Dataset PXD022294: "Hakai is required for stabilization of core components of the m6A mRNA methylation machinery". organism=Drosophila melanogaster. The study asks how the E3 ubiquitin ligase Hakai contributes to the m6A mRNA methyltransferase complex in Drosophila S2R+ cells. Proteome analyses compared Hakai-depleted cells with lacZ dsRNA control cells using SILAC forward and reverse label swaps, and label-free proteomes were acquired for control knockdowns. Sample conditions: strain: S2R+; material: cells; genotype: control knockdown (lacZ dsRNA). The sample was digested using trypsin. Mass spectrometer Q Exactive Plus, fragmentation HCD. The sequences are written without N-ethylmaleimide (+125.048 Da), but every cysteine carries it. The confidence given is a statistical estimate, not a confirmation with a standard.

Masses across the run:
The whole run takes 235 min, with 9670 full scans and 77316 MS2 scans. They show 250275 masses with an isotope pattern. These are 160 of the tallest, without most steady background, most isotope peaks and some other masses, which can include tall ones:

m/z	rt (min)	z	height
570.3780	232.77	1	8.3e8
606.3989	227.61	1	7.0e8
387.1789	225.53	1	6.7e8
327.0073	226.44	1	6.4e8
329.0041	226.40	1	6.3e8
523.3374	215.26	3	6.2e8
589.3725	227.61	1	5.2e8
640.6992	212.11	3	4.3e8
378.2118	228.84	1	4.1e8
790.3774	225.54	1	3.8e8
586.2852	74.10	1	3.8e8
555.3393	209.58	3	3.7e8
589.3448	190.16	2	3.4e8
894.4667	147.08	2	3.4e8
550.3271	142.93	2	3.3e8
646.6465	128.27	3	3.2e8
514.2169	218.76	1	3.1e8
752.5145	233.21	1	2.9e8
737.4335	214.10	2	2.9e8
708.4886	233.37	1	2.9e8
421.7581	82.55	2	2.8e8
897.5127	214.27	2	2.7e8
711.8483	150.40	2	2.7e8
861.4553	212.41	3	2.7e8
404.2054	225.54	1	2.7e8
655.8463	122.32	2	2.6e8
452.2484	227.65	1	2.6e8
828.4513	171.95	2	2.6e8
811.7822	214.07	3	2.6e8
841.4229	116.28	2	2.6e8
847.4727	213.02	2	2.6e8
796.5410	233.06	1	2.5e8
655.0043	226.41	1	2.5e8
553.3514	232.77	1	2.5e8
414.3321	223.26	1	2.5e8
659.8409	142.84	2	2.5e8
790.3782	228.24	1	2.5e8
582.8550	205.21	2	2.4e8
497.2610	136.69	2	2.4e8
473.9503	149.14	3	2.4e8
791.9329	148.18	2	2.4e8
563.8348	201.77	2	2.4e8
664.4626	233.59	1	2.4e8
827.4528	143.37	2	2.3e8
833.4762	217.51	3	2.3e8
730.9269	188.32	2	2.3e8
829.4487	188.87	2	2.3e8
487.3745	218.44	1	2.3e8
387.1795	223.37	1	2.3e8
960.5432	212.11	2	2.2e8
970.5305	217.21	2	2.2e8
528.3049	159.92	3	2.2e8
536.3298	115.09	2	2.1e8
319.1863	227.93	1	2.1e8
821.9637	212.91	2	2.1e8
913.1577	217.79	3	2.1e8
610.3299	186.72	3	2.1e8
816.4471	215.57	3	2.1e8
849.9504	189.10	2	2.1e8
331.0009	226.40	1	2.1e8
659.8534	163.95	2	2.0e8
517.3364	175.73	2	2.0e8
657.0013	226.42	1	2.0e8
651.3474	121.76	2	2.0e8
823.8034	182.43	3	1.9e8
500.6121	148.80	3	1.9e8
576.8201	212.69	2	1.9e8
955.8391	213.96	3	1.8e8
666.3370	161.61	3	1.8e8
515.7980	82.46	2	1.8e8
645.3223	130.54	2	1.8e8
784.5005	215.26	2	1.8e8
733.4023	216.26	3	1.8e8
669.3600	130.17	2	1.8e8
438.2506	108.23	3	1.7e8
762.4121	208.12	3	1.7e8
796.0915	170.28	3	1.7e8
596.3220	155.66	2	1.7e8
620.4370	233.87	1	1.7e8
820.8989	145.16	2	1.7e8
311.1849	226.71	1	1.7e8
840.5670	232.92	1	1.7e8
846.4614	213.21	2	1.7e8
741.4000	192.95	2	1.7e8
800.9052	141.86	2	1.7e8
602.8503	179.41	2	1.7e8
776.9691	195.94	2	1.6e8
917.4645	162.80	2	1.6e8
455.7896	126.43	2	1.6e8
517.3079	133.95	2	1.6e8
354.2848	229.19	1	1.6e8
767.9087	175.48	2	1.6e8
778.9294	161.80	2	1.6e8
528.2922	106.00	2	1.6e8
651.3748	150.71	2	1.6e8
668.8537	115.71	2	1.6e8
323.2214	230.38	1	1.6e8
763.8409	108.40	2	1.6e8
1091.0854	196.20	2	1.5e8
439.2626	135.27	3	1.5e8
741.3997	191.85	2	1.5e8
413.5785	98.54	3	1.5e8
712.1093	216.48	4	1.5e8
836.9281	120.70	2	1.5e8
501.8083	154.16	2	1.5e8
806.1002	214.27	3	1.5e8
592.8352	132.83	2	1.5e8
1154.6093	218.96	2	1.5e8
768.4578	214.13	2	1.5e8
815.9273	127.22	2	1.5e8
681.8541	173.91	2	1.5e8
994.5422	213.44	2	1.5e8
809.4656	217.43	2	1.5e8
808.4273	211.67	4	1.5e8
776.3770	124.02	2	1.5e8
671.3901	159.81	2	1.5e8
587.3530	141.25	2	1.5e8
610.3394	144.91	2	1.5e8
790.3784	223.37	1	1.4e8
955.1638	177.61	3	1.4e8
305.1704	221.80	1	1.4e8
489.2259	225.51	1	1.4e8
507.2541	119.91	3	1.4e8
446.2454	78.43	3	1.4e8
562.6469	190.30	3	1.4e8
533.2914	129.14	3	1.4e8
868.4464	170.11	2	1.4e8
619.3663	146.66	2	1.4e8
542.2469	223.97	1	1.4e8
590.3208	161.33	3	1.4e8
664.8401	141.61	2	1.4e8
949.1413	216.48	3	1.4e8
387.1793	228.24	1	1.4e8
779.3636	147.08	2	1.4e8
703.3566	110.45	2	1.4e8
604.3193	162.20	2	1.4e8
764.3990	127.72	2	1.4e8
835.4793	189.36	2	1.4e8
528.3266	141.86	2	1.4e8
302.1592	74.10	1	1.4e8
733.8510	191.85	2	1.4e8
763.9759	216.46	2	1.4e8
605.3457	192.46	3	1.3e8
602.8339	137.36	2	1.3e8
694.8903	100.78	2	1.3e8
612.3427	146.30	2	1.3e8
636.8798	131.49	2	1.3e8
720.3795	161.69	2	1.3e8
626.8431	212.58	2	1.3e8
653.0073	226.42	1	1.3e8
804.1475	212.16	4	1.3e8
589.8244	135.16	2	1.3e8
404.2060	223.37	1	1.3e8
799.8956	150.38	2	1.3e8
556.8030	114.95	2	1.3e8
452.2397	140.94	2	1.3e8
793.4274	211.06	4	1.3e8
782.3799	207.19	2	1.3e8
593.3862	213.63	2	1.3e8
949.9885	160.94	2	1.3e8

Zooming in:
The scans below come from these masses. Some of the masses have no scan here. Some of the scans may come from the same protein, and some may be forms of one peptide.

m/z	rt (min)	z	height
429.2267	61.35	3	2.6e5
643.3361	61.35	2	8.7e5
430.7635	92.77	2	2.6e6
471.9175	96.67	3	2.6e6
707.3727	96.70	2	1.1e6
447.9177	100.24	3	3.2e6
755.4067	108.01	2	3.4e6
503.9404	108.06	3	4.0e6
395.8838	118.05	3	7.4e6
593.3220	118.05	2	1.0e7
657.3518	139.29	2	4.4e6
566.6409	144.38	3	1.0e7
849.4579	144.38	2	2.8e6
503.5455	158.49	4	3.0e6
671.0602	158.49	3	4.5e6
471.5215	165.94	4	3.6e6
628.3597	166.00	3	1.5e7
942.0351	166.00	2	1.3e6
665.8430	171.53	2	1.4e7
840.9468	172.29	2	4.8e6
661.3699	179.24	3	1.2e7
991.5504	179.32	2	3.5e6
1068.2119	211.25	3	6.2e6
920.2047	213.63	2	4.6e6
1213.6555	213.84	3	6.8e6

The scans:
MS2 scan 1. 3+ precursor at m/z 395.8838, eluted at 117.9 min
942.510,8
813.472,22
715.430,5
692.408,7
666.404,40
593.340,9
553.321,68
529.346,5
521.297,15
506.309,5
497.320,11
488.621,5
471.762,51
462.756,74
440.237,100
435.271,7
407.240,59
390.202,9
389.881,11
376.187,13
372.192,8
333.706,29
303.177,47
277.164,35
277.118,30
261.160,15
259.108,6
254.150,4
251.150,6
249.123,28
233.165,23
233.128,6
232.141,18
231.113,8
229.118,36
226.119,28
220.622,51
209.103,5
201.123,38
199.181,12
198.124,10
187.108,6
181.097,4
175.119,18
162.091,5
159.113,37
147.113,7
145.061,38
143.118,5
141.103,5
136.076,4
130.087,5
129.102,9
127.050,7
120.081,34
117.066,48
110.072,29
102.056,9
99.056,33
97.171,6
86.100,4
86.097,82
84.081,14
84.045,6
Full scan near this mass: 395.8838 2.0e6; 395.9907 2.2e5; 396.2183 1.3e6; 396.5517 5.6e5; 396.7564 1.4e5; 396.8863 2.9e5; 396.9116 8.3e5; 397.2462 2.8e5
Likeliest peptide: GSVEFLLHAGR
Estimated confidence: very strong
Protein: Microsomal triacylglycerol transfer protein (Mtp, Q9VIH3)
Assigned peaks:
84.05 → E-18 immonium
86.10 → L/I immonium
102.06 → E immonium
110.07 → H immonium
117.07 → a2
120.08 → F immonium
127.05 → b2-18
145.06 → b2
159.11 → internal SV-28
175.12 → y1
187.11 → internal SV
201.12 → internal VE-28
209.10 → internal HA
220.62 → y4(2+)
226.12 → b3-18
229.12 → internal VE
232.14 → y2
233.17 → internal FL-28
249.12 → internal EF-28
251.15 → internal LH
259.11 → internal EF-18
261.16 → internal FL
277.12 → internal EF
277.16 → y5(2+)
303.18 → y3
333.71 → y6(2+)
372.19 → internal EFL-18
376.19 → internal VEF
389.88 → prec-18(3+)
390.20 → internal EFL
407.24 → y7(2+)
435.27 → internal LLHA
440.24 → y4
462.76 → y8-18(2+)
471.76 → y8(2+)
521.30 → y9(2+)
553.32 → y5
666.40 → y6
813.47 → y7
942.51 → y8

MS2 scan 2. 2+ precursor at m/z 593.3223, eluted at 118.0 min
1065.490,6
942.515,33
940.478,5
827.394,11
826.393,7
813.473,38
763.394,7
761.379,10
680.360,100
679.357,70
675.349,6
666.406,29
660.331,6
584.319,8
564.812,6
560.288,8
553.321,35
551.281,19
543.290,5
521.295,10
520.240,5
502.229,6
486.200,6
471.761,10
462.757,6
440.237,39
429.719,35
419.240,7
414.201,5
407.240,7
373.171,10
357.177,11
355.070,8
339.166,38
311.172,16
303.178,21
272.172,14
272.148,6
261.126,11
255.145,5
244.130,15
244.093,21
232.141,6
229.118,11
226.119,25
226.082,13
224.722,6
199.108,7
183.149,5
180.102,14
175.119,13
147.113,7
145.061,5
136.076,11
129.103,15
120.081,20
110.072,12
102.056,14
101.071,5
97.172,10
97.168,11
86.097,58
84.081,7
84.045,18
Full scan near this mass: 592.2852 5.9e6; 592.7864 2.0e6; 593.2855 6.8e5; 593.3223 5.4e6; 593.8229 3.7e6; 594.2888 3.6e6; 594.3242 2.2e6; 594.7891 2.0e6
The same neutral mass as scan 1, in a different charge state and at about the same time. The peaks in common include that scan's y4, y5, y6, y7, y7(2+), y8, y8(2+) and y9(2+).
Likeliest peptide: GSVEFLLHAGR
Estimated confidence: very strong
Protein: Microsomal triacylglycerol transfer protein (Mtp, Q9VIH3)
Assigned peaks:
84.05 → E-18 immonium
86.10 → L/I immonium
102.06 → E immonium
110.07 → H immonium
120.08 → F immonium
145.06 → b2
175.12 → y1
226.12 → b3-18
229.12 → internal VE
232.14 → y2
244.13 → b3
303.18 → y3
373.17 → b4
407.24 → y7(2+)
440.24 → y4
462.76 → y8-18(2+)
471.76 → y8(2+)
502.23 → b5-18
520.24 → b5
521.30 → y9(2+)
553.32 → y5
564.81 → y10(2+)
584.32 → prec-18(2+)
666.41 → y6
813.47 → y7
942.52 → y8
Probable co-eluting peptide: ENLM(+15.99)PYFPR/2 at m/z 591.78, with b2 244.09, y2 272.17, b3 357.18, y3 419.24, y5 679.36, y6 826.39

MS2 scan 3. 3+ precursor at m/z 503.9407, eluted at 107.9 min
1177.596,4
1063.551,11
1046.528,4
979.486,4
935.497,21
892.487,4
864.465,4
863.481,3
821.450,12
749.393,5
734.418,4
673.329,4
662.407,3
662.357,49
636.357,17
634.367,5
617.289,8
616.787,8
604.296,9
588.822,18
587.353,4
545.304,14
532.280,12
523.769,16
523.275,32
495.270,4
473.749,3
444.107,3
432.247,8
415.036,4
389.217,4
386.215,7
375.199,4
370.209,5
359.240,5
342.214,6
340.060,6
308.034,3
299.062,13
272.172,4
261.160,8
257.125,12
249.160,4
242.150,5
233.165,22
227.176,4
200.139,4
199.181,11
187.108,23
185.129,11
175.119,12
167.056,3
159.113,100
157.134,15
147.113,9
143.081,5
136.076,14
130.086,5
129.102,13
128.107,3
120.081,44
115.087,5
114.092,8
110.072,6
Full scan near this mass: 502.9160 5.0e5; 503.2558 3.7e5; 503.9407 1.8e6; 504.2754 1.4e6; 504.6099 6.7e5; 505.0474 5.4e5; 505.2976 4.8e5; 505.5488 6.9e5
Likeliest peptide: SVFLQSVDRPYAK
Estimated confidence: very strong
Protein: Microsomal triacylglycerol transfer protein (Mtp, Q9VIH3)
Assigned peaks:
120.08 → F immonium
129.10 → y1-18
130.09 → y1-17
136.08 → Y immonium
147.11 → y1
159.11 → a2
187.11 → b2
200.14 → y2-18
233.17 → internal FL-28
242.15 → internal LQ
261.16 → internal FL
375.20 → y6(2+)
389.22 → internal FLQ
523.28 → y9-18(2+)
523.77 → y9-17(2+)
532.28 → y9(2+)
588.82 → y10(2+)
634.37 → y5
662.36 → b6
749.39 → y6
935.50 → y8
1046.53 → y9-17
1063.55 → y9

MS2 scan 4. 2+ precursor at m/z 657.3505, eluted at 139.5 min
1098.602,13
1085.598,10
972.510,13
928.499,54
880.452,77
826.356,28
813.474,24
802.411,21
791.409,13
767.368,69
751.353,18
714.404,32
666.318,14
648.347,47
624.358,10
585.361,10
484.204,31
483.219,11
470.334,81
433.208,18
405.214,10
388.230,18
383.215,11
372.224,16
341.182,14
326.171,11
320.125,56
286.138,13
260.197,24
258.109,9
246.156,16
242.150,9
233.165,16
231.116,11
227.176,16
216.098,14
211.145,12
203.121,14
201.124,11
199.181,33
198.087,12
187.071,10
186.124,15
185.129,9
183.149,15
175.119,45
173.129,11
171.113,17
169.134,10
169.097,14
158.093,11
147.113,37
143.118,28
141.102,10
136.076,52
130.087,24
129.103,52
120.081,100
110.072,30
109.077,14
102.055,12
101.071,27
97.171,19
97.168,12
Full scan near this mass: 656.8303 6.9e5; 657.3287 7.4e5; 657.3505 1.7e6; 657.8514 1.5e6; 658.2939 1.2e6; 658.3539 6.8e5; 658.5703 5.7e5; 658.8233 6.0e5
Likeliest peptide: QSGLDVEDPLLK
Estimated confidence: very strong
Protein: Microsomal triacylglycerol transfer protein (Mtp, Q9VIH3)
Assigned peaks:
101.07 → a1
102.06 → E immonium
129.10 → y1-18
130.09 → y1-17
147.11 → y1
198.09 → b2-18
216.10 → b2
260.20 → y2
286.14 → internal GLD
326.17 → internal DPL
470.33 → y4
483.22 → b5-18
484.20 → b5-17
585.36 → y5
648.35 → prec-18(2+)
714.40 → y6
813.47 → y7
826.36 → b8-18
928.50 → y8
1098.60 → y10

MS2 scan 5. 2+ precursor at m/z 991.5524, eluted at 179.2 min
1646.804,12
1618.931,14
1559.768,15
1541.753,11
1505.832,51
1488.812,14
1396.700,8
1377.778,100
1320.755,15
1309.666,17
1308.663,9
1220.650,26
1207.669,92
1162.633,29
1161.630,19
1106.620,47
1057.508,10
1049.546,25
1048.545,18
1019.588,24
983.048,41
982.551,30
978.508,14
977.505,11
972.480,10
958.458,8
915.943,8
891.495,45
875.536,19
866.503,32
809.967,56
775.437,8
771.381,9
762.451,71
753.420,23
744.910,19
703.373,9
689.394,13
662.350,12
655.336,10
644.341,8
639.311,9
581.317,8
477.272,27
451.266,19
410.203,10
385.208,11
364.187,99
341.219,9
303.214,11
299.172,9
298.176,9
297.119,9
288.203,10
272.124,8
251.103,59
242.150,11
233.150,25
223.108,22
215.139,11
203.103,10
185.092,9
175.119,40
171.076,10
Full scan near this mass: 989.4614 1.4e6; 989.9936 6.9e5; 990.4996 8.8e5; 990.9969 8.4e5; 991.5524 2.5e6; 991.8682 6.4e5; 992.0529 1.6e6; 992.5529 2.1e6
Likeliest peptide: SYLLQGLTSKEPTLYIR
Estimated confidence: very strong
Protein: Microsomal triacylglycerol transfer protein (Mtp, Q9VIH3)
Assigned peaks:
175.12 → y1
215.14 → internal LT
223.11 → a2
242.15 → internal LQ
251.10 → b2
288.20 → y2
299.17 → internal LQG
364.19 → b3
451.27 → y3
477.27 → b4
644.34 → b6-18
662.35 → b6
689.39 → y12(2+)
744.91 → y13-17(2+)
753.42 → y13(2+)
762.45 → y6
775.44 → b7
809.97 → y14(2+)
866.50 → y15(2+)
891.50 → y7
982.55 → prec-18(2+)
983.05 → prec-17(2+)
1019.59 → y8
1106.62 → y9
1207.67 → y10
1220.65 → b11
1320.76 → y11
1377.78 → y12
1488.81 → y13-17
1505.83 → y13
1618.93 → y14
Probable co-eluting peptide: DVSLSHPQIALM(+15.99)SYSTTI/2 at m/z 990.00, with y2 233.15, b6 639.31, b9 977.51, b10 1048.55, b11 1161.63, b12 1308.66

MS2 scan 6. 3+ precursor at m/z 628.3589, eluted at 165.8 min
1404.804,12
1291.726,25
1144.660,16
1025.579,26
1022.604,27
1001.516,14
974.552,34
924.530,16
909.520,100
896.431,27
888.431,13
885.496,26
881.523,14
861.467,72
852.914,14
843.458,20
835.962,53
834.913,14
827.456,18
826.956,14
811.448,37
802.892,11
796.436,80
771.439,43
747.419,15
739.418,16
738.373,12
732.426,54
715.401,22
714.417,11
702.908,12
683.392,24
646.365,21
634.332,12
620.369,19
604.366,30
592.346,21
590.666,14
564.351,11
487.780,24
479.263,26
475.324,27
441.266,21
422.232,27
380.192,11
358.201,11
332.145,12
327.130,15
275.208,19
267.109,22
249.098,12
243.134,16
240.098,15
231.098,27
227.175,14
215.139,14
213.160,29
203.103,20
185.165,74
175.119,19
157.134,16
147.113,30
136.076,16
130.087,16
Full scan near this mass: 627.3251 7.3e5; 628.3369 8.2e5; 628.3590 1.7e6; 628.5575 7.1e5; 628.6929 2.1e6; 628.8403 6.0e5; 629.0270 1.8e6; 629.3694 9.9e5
Likeliest peptide: IVEHLFGLLEQESIKK
Estimated confidence: very strong
Protein: Microsomal triacylglycerol transfer protein (Mtp, Q9VIH3)
Assigned peaks:
130.09 → y1-17
147.11 → y1
185.17 → a2
213.16 → b2
215.14 → internal LE-28
227.18 → internal LL
243.13 → internal LE
249.10 → internal EH-18
267.11 → internal EH
275.21 → y2
358.20 → y6-17(2+)
380.19 → internal EHL
422.23 → y7-18(2+)
475.32 → y4
479.26 → b4
487.78 → y8(2+)
564.35 → a5
590.67 → y15(3+)
592.35 → b5
604.37 → y5
646.37 → y11(2+)
702.91 → y12(2+)
714.42 → y6-18
715.40 → y6-17
732.43 → y6
739.42 → b6
771.44 → y13(2+)
796.44 → b7
826.96 → y14-18(2+)
827.46 → y14-18(2+) iso1
835.96 → y14(2+)
843.46 → y7-18
861.47 → y7
881.52 → a8
885.50 → y15(2+)
909.52 → b8
974.55 → y8
1022.60 → b9
1144.66 → y10
1291.73 → y11
1404.80 → y12

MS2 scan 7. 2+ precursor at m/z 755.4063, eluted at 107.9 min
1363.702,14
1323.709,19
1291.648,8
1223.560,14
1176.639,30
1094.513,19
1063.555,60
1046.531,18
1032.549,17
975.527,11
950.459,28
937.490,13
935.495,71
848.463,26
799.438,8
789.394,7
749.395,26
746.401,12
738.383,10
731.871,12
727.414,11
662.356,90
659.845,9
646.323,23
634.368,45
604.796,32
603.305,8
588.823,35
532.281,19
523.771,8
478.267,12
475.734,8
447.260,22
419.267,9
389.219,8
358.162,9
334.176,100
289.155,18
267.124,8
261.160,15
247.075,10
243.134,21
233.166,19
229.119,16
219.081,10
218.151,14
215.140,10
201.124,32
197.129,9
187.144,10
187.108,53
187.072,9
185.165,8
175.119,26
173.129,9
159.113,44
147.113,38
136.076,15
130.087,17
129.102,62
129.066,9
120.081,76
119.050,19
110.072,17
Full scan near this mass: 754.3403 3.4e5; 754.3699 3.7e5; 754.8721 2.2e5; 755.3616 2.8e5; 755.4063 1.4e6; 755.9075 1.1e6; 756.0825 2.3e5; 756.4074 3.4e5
The same neutral mass as scan 3, at another charge and at about the same time. The peaks in common include that scan's b6, y1, y5, y6, y8, y9, y9(2+) and y10(2+).
Likeliest peptide: SVFLQSVDRPYAK
Estimated confidence: very strong
Protein: Microsomal triacylglycerol transfer protein (Mtp, Q9VIH3)
Assigned peaks:
120.08 → F immonium
129.10 → y1-18
130.09 → y1-17
136.08 → Y immonium
147.11 → y1
159.11 → a2
187.11 → b2
201.12 → y2-17
218.15 → y2
233.17 → internal FL-28
261.16 → internal FL
334.18 → b3
389.22 → internal FLQ
419.27 → a4
447.26 → b4
478.27 → y4
523.77 → y9-17(2+)
532.28 → y9(2+)
588.82 → y10(2+)
634.37 → y5
662.36 → b6
746.40 → prec-18(2+)
749.40 → y6
848.46 → y7
935.50 → y8
1032.55 → b9
1046.53 → y9-17
1063.56 → y9
1176.64 → y10
1323.71 → y11
1363.70 → b12

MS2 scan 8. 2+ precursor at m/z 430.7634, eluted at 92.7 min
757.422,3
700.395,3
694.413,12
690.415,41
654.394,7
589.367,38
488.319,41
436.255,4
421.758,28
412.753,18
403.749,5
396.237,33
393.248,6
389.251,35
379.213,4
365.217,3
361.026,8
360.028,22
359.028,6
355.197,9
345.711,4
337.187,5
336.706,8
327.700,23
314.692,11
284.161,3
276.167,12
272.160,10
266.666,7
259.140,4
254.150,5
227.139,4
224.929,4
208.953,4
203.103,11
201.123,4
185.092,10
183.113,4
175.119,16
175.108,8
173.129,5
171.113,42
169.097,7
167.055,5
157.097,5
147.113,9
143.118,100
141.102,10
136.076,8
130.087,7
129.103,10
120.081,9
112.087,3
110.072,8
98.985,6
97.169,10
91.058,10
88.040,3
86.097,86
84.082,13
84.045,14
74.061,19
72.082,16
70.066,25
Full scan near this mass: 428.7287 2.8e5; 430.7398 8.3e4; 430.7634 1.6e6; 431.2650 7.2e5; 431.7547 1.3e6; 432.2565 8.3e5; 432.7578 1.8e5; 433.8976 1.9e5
Likeliest peptide: GLTTVLTR
Estimated confidence: very strong
Protein: Microsomal triacylglycerol transfer protein (Mtp, Q9VIH3)
Assigned peaks:
72.08 → V immonium
74.06 → T immonium
86.10 → L/I immonium
112.09 → R-17 immonium
143.12 → a2
171.11 → b2
173.13 → internal TV-28
175.11 → internal TT-28
175.12 → y1
183.11 → internal TV-18
185.09 → internal TT-18
201.12 → internal TV
203.10 → internal TT
254.15 → b3-18
259.14 → y2-17
272.16 → b3
276.17 → y2
336.71 → y6-18(2+)
345.71 → y6(2+)
355.20 → b4-18
389.25 → y3
393.25 → y7-18(2+)
421.76 → prec-18(2+)
488.32 → y4
589.37 → y5
690.42 → y6

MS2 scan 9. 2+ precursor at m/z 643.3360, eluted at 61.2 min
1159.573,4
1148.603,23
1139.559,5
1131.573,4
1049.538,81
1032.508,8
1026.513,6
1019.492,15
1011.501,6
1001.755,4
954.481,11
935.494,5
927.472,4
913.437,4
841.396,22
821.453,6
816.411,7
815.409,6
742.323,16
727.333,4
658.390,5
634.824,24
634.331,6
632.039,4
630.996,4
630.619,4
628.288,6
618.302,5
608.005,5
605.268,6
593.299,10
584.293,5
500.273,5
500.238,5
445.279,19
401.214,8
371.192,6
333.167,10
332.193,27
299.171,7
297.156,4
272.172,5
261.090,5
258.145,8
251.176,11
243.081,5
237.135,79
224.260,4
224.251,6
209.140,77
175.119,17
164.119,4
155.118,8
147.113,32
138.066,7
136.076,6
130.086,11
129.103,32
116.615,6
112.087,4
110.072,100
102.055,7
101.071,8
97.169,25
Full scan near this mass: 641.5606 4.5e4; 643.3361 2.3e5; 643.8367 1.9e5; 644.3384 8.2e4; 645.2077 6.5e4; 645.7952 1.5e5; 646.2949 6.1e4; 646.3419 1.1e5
Likeliest peptide: HVNNYNVLGQK
Estimated confidence: very strong
Protein: Microsomal triacylglycerol transfer protein (Mtp, Q9VIH3)
Assigned peaks:
101.07 → Q immonium
110.07 → H immonium
129.10 → y1-18
130.09 → y1-17
136.08 → Y immonium
147.11 → y1
209.14 → a2
237.14 → b2
258.15 → y2-17
299.17 → internal LGQ
332.19 → y3
333.17 → b3-18
445.28 → y4
628.29 → b5
634.33 → prec-18(2+)
634.82 → prec-17(2+)
658.39 → y6
742.32 → b6
821.45 → y7
841.40 → b7
935.49 → y8
954.48 → b8
1011.50 → b9
1032.51 → y9-17
1049.54 → y9
1131.57 → y10-17
1139.56 → b10
1148.60 → y10

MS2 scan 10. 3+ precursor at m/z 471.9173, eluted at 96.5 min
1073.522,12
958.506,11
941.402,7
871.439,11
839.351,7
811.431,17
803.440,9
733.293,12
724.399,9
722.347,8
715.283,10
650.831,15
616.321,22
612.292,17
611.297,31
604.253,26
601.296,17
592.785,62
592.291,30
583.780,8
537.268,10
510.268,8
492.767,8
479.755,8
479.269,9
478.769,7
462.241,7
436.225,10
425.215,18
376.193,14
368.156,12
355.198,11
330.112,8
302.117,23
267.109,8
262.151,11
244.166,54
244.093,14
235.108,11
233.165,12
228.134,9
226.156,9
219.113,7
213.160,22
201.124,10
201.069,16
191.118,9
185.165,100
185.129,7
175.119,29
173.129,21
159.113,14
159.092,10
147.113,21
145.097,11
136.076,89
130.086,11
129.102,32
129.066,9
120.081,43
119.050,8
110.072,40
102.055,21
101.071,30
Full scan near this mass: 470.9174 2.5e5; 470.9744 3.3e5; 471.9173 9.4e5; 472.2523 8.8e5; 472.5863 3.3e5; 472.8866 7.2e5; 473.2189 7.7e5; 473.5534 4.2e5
Likeliest peptide: LVQDFSITHEPK
Estimated confidence: very strong
Protein: Microsomal triacylglycerol transfer protein (Mtp, Q9VIH3)
Assigned peaks:
101.07 → Q immonium
102.06 → E immonium
110.07 → H immonium
120.08 → F immonium
129.10 → y1-18
130.09 → y1-17
147.11 → y1
173.13 → internal SI-28
185.17 → a2
201.12 → internal SI
213.16 → b2
226.16 → y2-18
228.13 → internal VQ
235.11 → internal FS
244.09 → internal QD
244.17 → y2
267.11 → internal HE
355.20 → y3-18
368.16 → internal THE
479.76 → y8(2+)
510.27 → y4
537.27 → y9(2+)
592.29 → y10-18(2+)
592.79 → y10-17(2+)
601.30 → y10(2+)
650.83 → y11(2+)
724.40 → y6
811.43 → y7
958.51 → y8
1073.52 → y9

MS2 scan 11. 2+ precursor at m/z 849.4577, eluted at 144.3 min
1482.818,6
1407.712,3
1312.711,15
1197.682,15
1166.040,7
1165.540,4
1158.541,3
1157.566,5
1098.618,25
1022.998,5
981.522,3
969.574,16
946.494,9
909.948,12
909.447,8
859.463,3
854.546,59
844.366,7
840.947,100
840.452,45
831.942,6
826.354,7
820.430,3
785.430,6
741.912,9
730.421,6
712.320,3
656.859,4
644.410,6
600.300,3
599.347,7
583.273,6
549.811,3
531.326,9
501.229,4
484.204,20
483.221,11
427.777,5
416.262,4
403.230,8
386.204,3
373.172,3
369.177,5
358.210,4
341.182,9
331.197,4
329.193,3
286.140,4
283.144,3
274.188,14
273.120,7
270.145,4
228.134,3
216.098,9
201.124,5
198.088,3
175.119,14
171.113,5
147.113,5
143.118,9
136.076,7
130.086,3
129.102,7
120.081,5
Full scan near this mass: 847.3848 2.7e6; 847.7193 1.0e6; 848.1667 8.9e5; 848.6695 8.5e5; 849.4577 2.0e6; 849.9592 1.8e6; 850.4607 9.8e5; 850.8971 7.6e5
Compared with scan 4, this peptide measures about 384.21 Da heavier. Shared peaks include scan 4's b2. Shifted by that mass: that scan's y1 to 531.33 (y4 here), y2 to 644.41 (y5 here), y4 to 854.55 (y7 here), y5 to 969.57 (y8 here), y6 to 1098.62 (y9 here).
Likeliest peptide: QSGLDVEDPLLKEVR
Estimated confidence: very strong
Protein: Microsomal triacylglycerol transfer protein (Mtp, Q9VIH3)
Assigned peaks:
143.12 → internal GL-28
171.11 → internal GL
175.12 → y1
198.09 → b2-18
216.10 → b2
273.12 → b3
274.19 → y2
286.14 → internal GLD
358.21 → a4
369.18 → b4-17
373.17 → internal SGLD
386.20 → b4
403.23 → y3
427.78 → y7(2+)
483.22 → b5-18
484.20 → b5-17
501.23 → b5
531.33 → y4
549.81 → y9(2+)
583.27 → b6-17
599.35 → y10(2+)
600.30 → b6
644.41 → y5
656.86 → y11(2+)
712.32 → b7-17
741.91 → y13(2+)
785.43 → y14(2+)
826.35 → b8-18
840.45 → prec-18(2+)
840.95 → prec-17(2+)
844.37 → b8
854.55 → y7
969.57 → y8
1098.62 → y9
1197.68 → y10
1312.71 → y11
1407.71 → b13-17
1482.82 → y13

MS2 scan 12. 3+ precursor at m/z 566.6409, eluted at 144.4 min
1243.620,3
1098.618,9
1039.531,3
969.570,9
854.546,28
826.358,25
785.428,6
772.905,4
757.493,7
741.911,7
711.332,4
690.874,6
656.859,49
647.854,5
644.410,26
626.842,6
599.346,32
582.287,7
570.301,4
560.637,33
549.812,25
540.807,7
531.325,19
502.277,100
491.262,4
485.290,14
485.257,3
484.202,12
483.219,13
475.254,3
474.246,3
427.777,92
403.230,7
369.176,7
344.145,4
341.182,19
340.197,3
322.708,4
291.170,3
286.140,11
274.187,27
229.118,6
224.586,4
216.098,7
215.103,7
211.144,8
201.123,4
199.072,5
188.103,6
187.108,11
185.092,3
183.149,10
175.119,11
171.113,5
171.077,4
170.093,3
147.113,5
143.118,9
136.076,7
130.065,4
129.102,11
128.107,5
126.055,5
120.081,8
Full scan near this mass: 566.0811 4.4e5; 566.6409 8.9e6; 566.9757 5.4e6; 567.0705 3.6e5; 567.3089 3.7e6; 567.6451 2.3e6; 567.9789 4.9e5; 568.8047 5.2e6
Same neutral mass as scan 11, in a different charge state and at about the same time. Recurring here: scan 11's y7(2+), y8, y9, y9(2+), y10(2+), y11(2+), y13(2+) and y14(2+).
Likeliest peptide: QSGLDVEDPLLKEVR
Estimated confidence: very strong
Protein: Microsomal triacylglycerol transfer protein (Mtp, Q9VIH3)
Assigned peaks:
143.12 → internal GL-28
171.11 → internal GL
175.12 → y1
183.15 → internal PL-28
187.11 → internal DV-28
188.10 → a2
199.07 → b2-17
201.12 → internal LD-28
211.14 → internal PL
215.10 → internal DV
216.10 → b2
229.12 → internal LD
274.19 → y2
286.14 → internal GLD
322.71 → y5(2+)
344.15 → internal DVE
369.18 → b4-17
403.23 → y3
427.78 → y7(2+)
483.22 → b5-18
484.20 → b5-17
485.29 → y8(2+)
531.33 → y4
540.81 → y9-18(2+)
549.81 → y9(2+)
560.64 → prec-18(3+)
582.29 → b6-18
599.35 → y10(2+)
644.41 → y5
647.85 → y11-18(2+)
656.86 → y11(2+)
711.33 → b7-18
741.91 → y13(2+)
757.49 → y6
785.43 → y14(2+)
826.36 → b8-18
854.55 → y7
969.57 → y8
1098.62 → y9

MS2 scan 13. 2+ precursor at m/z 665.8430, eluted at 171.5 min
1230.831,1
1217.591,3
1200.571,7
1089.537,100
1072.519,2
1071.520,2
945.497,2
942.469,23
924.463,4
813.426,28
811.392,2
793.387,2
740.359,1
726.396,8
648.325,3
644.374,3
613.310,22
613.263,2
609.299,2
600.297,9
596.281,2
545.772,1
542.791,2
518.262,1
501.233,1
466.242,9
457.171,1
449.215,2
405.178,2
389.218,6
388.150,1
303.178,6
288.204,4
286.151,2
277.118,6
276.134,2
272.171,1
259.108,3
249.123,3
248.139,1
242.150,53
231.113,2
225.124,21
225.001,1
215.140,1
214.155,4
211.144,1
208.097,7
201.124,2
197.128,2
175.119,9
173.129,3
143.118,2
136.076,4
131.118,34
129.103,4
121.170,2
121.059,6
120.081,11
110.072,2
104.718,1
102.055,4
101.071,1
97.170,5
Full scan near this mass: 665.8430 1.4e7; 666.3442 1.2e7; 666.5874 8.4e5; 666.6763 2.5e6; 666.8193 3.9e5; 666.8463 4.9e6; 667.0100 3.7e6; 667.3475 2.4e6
Likeliest peptide: LQFESIFYQR
Estimated confidence: very strong
Protein: Microsomal triacylglycerol transfer protein (Mtp, Q9VIH3)
Assigned peaks:
101.07 → Q immonium
102.06 → E immonium
120.08 → F immonium
136.08 → Y immonium
173.13 → internal SI-28
175.12 → y1
201.12 → internal SI
214.16 → a2
225.12 → b2-17
242.15 → b2
248.14 → internal QF-28
249.12 → internal FE-28
259.11 → internal FE-18
276.13 → internal QF
277.12 → internal FE
286.15 → y2-17
303.18 → y2
389.22 → b3
405.18 → internal QFE
449.22 → y3-17
466.24 → y3
501.23 → b4-17
518.26 → b4
596.28 → y4-17
600.30 → y9-18(2+)
609.30 → y9(2+)
613.31 → y4
726.40 → y5
813.43 → y6
924.46 → y7-18
942.47 → y7
1071.52 → y8-18
1072.52 → y8-17
1089.54 → y8
1200.57 → y9-17
1217.59 → y9
Probable co-eluting peptide: ASTHELTALEDSVQLDLR/3 at m/z 666.68, with y2 288.20, y5 644.37, b7 740.36, b8 811.39, y8 945.50

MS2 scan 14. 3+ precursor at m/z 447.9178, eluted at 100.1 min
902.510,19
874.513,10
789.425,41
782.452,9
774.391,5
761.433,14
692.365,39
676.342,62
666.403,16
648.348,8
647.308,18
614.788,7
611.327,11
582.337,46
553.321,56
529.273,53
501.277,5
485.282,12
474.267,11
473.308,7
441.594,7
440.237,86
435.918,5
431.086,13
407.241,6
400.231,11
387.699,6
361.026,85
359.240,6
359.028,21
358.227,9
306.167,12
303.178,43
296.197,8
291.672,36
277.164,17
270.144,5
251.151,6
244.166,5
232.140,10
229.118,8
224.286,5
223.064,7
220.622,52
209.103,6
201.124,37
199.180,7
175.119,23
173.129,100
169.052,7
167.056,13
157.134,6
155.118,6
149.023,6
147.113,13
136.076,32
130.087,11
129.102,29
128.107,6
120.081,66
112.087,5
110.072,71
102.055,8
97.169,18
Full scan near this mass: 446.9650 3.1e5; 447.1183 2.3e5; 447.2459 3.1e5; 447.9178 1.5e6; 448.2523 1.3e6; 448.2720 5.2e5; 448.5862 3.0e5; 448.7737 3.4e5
Relative to scan 2, the neutral mass is about 156.10 Da heavier. Recurring here: scan 2's y1, y2, y3, y4, y5, y6 and y7(2+). Moved by the same mass: scan 2's b3 to 400.23 (b4 here), b4 to 529.27 (b5 here), b5 to 676.34 (b6 here).
Likeliest peptide: RGSVEFLLHAGR
Estimated confidence: very strong
Protein: Microsomal triacylglycerol transfer protein (Mtp, Q9VIH3)
Assigned peaks:
102.06 → E immonium
110.07 → H immonium
112.09 → R-17 immonium
120.08 → F immonium
175.12 → y1
201.12 → internal VE-28
209.10 → internal HA
220.62 → y4(2+)
229.12 → internal VE
232.14 → y2
251.15 → internal LH
277.16 → y5(2+)
303.18 → y3
400.23 → b4
407.24 → y7(2+)
440.24 → y4
501.28 → a5
529.27 → b5
553.32 → y5
648.35 → a6
666.40 → y6
676.34 → b6
761.43 → a7
789.43 → b7
874.51 → a8
902.51 → b8

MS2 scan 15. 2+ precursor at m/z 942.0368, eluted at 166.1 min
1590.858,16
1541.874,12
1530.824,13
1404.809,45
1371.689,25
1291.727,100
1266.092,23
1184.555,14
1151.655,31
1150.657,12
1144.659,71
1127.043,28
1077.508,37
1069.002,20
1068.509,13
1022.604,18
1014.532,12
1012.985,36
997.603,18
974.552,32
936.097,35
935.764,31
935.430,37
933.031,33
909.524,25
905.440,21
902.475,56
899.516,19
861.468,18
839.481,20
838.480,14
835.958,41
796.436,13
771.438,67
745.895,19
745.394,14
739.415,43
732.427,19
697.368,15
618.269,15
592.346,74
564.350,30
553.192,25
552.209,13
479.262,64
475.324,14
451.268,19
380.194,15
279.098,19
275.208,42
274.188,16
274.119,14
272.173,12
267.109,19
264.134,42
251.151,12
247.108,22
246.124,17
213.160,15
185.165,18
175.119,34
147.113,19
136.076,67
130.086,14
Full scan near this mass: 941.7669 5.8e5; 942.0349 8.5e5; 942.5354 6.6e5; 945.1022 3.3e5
The same neutral mass as scan 6, at another charge and at about the same time. Recurring here: scan 6's y6, y7, y8, y10, y11, y12, y13(2+) and y14(2+).
Likeliest peptide: IVEHLFGLLEQESIKK
Estimated confidence: very strong
Protein: Microsomal triacylglycerol transfer protein (Mtp, Q9VIH3)
Assigned peaks:
130.09 → y1-17
147.11 → y1
185.17 → a2
213.16 → b2
251.15 → internal HL
267.11 → internal EH
275.21 → y2
380.19 → internal EHL
451.27 → a4
475.32 → y4
479.26 → b4
564.35 → a5
592.35 → b5
732.43 → y6
739.42 → b6
771.44 → y13(2+)
796.44 → b7
835.96 → y14(2+)
861.47 → y7
909.52 → b8
933.03 → prec-18(2+)
974.55 → y8
1022.60 → b9
1144.66 → y10
1151.66 → b10
1291.73 → y11
1404.81 → y12
1541.87 → y13
1590.86 → b14-18

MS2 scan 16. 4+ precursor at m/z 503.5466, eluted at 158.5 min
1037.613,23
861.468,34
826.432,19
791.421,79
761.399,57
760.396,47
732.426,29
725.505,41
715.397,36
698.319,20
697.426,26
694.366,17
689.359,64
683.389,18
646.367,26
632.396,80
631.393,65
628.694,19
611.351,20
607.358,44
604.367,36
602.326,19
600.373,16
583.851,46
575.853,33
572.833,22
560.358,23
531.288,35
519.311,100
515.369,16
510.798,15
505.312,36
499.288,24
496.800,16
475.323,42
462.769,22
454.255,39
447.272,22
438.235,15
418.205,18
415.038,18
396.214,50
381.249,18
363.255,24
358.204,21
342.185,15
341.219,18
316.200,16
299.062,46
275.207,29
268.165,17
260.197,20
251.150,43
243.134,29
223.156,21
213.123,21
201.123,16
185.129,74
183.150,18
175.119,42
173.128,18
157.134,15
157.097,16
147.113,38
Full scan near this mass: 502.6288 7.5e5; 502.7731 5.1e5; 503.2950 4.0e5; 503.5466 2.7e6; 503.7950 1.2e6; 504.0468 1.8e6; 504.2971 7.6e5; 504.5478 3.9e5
Compared with scan 15, the neutral mass is about 128.10 Da heavier. Shared peaks include that scan's y1, y2, y4, y6 and y7. Shifted by that mass: scan 15's b4 to 607.36 (b5 here), b8 to 1037.61 (b9 here).
Likeliest peptide: KIVEHLFGLLEQESIKK
Estimated confidence: very strong
Protein: Microsomal triacylglycerol transfer protein (Mtp, Q9VIH3)
Assigned peaks:
147.11 → y1
275.21 → y2
358.20 → y6-17(2+)
454.26 → b8-17(2+)
462.77 → b8(2+)
475.32 → y4
499.29 → prec-17(4+)
510.80 → b9-17(2+)
519.31 → b9(2+)
572.83 → y10(2+)
575.85 → b10(2+)
604.37 → y5
607.36 → b5
646.37 → y11(2+)
715.40 → y6-17
732.43 → y6
861.47 → y7
1037.61 → b9
Probable co-eluting peptide: HIPVLAIASAINER/3 at m/z 501.96, with y1 175.12, b2 251.15, y3 418.21, b4 447.27, y4 531.29, b5 560.36, y5 602.33, b6 631.39, y6 689.36, y7 760.40

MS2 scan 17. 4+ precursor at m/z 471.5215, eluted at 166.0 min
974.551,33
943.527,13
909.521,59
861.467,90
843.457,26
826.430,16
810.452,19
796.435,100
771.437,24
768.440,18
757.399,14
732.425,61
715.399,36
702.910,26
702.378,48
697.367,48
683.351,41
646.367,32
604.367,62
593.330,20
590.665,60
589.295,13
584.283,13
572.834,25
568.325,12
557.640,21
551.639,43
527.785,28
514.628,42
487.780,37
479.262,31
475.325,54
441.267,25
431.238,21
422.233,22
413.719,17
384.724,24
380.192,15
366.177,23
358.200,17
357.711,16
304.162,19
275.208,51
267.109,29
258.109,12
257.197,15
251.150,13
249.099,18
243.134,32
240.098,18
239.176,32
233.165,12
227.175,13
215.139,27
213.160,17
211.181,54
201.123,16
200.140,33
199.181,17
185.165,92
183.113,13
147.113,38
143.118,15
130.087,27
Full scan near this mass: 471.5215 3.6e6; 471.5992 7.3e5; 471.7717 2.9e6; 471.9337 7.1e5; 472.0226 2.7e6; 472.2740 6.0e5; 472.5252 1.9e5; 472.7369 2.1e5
Same neutral mass as scan 6, in a different charge state and at about the same time. The peaks in common include scan 6's y6, y7, y8, y8(2+), y11(2+), y12(2+), y13(2+) and y15(3+).
Likeliest peptide: IVEHLFGLLEQESIKK
Estimated confidence: very strong
Protein: Microsomal triacylglycerol transfer protein (Mtp, Q9VIH3)
Assigned peaks:
130.09 → y1-17
147.11 → y1
183.11 → internal SI-18
185.17 → a2
199.18 → internal LL-28
201.12 → internal SI
213.16 → b2
215.14 → internal LE-28
227.18 → internal LL
240.10 → internal EQ-18
243.13 → internal LE
249.10 → internal EH-18
251.15 → internal HL
257.20 → y2-18
258.11 → internal EQ
267.11 → internal EH
275.21 → y2
357.71 → y6-18(2+)
358.20 → y6-17(2+)
366.18 → internal VEH
380.19 → internal EHL
422.23 → y7-18(2+)
431.24 → y7(2+)
475.33 → y4
479.26 → b4
487.78 → y8(2+)
514.63 → y13(3+)
557.64 → y14(3+)
572.83 → y10(2+)
590.67 → y15(3+)
604.37 → y5
646.37 → y11(2+)
702.91 → y12(2+)
715.40 → y6-17
732.43 → y6
768.44 → a7
771.44 → y13(2+)
796.44 → b7
843.46 → y7-18
861.47 → y7
909.52 → b8
974.55 → y8

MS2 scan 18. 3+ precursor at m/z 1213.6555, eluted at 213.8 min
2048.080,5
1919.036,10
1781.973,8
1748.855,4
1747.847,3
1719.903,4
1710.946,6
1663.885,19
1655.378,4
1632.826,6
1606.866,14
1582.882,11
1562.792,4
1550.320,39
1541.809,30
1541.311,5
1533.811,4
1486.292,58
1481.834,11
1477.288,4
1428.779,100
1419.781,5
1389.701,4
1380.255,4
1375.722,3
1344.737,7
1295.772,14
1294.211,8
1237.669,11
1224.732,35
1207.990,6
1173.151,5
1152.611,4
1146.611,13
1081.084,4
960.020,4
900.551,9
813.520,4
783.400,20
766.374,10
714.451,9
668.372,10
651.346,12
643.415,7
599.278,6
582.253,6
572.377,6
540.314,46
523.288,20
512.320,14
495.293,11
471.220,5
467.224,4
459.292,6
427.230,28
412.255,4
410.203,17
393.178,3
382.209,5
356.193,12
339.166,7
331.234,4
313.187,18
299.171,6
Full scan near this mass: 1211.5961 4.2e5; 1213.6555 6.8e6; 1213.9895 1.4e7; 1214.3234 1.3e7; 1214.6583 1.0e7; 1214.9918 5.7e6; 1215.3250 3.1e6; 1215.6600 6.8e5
Likeliest peptide: ALQNLQDPATIEALLEHAQTGEAPNLSVAALQALK
Estimated confidence: very strong
Protein: Microsomal triacylglycerol transfer protein (Mtp, Q9VIH3)
Assigned peaks:
313.19 → b3
331.23 → y3
356.19 → internal LQN
410.20 → b4-17
427.23 → b4
459.29 → y4
471.22 → internal NLQD
512.32 → a5
523.29 → b5-17
540.31 → b5
572.38 → y5
643.42 → y6
651.35 → b6-17
668.37 → b6
714.45 → y7
766.37 → b7-17
783.40 → b7
813.52 → y8
900.55 → y9
960.02 → y19(2+)
1081.08 → y21(2+)
1173.15 → y23(2+)
1224.73 → y12
1237.67 → y24(2+)
1294.21 → y25(2+)
1295.77 → y13
1344.74 → y26(2+)
1380.26 → y27(2+)
1419.78 → y28-18(2+)
1428.78 → y28(2+)
1477.29 → y29-18(2+)
1481.83 → y15
1486.29 → y29(2+)
1541.31 → y30-18(2+)
1541.81 → y30-17(2+)
1550.32 → y30(2+)
1582.88 → y16
1606.87 → y31(2+)
1655.38 → y32-17(2+)
1663.89 → y32(2+)
1710.95 → y17
1781.97 → y18
1919.04 → y19
2048.08 → y20

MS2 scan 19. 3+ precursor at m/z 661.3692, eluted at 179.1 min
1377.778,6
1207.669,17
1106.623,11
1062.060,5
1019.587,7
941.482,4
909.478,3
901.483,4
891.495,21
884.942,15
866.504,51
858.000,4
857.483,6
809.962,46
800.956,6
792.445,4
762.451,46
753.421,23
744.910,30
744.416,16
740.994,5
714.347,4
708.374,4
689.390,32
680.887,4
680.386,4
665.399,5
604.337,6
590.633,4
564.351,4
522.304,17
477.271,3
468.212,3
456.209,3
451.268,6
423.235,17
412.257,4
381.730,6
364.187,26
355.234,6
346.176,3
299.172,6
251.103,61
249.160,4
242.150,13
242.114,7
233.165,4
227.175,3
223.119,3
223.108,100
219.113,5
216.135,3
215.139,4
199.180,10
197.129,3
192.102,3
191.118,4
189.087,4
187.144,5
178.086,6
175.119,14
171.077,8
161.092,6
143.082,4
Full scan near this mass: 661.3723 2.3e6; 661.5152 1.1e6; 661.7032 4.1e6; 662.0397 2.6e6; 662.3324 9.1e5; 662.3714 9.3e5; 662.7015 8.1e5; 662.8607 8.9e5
The same neutral mass as scan 5, in a different charge state and at about the same time. Recurring here: scan 5's y8, y9, y10, y12, y12(2+), y13(2+), y14(2+) and y15(2+).
Likeliest peptide: SYLLQGLTSKEPTLYIR
Estimated confidence: very strong
Protein: Microsomal triacylglycerol transfer protein (Mtp, Q9VIH3)
Assigned peaks:
161.09 → internal TS-28
171.08 → internal TS-18
175.12 → y1
187.14 → internal LT-28
189.09 → internal TS
197.13 → internal LT-18
199.18 → internal LL-28
215.14 → internal LT
216.14 → internal SK
223.11 → a2
227.18 → internal LL
242.15 → internal LQ
251.10 → b2
299.17 → internal LQG
346.18 → b3-18
355.23 → internal LLQ
364.19 → b3
381.73 → y6(2+)
412.26 → internal LLQG
451.27 → y3
477.27 → b4
564.35 → y4
604.34 → y10(2+)
665.40 → y5
680.39 → y12-18(2+)
680.89 → y12-18(2+) iso1
689.39 → y12(2+)
744.42 → y13-18(2+)
744.91 → y13-17(2+)
753.42 → y13(2+)
762.45 → y6
800.96 → y14-18(2+)
809.96 → y14(2+)
866.50 → y15(2+)
891.50 → y7
1019.59 → y8
1106.62 → y9
1207.67 → y10
1377.78 → y12

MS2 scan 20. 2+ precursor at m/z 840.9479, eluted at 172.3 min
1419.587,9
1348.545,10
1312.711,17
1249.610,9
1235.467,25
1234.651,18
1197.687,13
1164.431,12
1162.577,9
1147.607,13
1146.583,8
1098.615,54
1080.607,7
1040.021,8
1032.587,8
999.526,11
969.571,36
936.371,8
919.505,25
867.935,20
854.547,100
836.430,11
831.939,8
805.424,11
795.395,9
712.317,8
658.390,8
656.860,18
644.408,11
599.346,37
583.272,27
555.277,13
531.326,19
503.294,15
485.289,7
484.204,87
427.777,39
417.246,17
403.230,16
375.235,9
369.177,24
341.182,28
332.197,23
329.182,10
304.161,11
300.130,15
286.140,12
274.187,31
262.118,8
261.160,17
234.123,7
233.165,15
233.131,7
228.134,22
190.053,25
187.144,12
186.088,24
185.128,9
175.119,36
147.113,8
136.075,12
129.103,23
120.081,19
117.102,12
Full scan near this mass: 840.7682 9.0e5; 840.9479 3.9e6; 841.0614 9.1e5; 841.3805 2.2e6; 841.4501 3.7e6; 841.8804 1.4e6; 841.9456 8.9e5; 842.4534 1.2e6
Compared with scan 11, the neutral mass is about 17.02 Da lighter. Shared peaks include that scan's y7, y7(2+), y8, y9, y10, y10(2+), y11 and y11(2+). Moved by the same mass: that scan's b4 to 369.18, b5 to 484.20, b6 to 583.27.
Likeliest peptide: (-17.03)-QSGLDVEDPLLKEVR
Estimated confidence: very strong
Protein: Microsomal triacylglycerol transfer protein (Mtp, Q9VIH3)
Assigned peaks:
175.12 → y1
274.19 → y2
286.14 → internal GLD
341.18 → a4
369.18 → b4
403.23 → y3
427.78 → y7(2+)
484.20 → b5
485.29 → y8(2+)
531.33 → y4
555.28 → a6
583.27 → b6
599.35 → y10(2+)
644.41 → y5
656.86 → y11(2+)
712.32 → b7
831.94 → prec-18(2+)
854.55 → y7
969.57 → y8
1080.61 → y9-18
1098.62 → y9
1197.69 → y10
1312.71 → y11
Probable co-eluting peptide: LFALACSSECETR/2 at m/z 840.37, with b2 261.16, b3 332.20, y7 936.37, y8 1164.43, y9 1235.47, y10 1348.55, y11 1419.59

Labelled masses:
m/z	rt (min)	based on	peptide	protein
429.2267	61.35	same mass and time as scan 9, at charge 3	HVNNYNVLGQK	Mtp
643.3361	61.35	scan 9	HVNNYNVLGQK	Mtp
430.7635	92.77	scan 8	GLTTVLTR	Mtp
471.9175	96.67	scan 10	LVQDFSITHEPK	Mtp
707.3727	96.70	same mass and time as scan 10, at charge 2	LVQDFSITHEPK	Mtp
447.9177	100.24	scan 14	RGSVEFLLHAGR	Mtp
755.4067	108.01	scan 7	SVFLQSVDRPYAK	Mtp
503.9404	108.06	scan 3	SVFLQSVDRPYAK	Mtp
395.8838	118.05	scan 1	GSVEFLLHAGR	Mtp
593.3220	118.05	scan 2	GSVEFLLHAGR	Mtp
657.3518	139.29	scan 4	QSGLDVEDPLLK	Mtp
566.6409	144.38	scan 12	QSGLDVEDPLLKEVR	Mtp
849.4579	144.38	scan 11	QSGLDVEDPLLKEVR	Mtp
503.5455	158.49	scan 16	KIVEHLFGLLEQESIKK	Mtp
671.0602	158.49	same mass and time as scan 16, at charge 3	KIVEHLFGLLEQESIKK	Mtp
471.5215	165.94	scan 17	IVEHLFGLLEQESIKK	Mtp
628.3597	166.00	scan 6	IVEHLFGLLEQESIKK	Mtp
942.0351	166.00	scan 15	IVEHLFGLLEQESIKK	Mtp
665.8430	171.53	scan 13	LQFESIFYQR	Mtp
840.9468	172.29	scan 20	(-17.03)-QSGLDVEDPLLKEVR	Mtp
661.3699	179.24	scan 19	SYLLQGLTSKEPTLYIR	Mtp
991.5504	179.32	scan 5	SYLLQGLTSKEPTLYIR	Mtp
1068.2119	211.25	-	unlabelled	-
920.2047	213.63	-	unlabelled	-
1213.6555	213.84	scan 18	ALQNLQDPATIEALLEHAQTGEAPNLSVAALQALK	Mtp

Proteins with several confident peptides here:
- Scans 1, 2, 3, 4, 5, 6, 7, 8, 9, 10, 11, 12, 13, 14, 15, 16, 17, 18, 19 and 20: 13 peptides of Microsomal triacylglycerol transfer protein (Mtp, Q9VIH3). These scans cover residues 394-410, 428-494, 507-516, 589-607, 632-643, 798-809 and 842-854 of its 886 residues.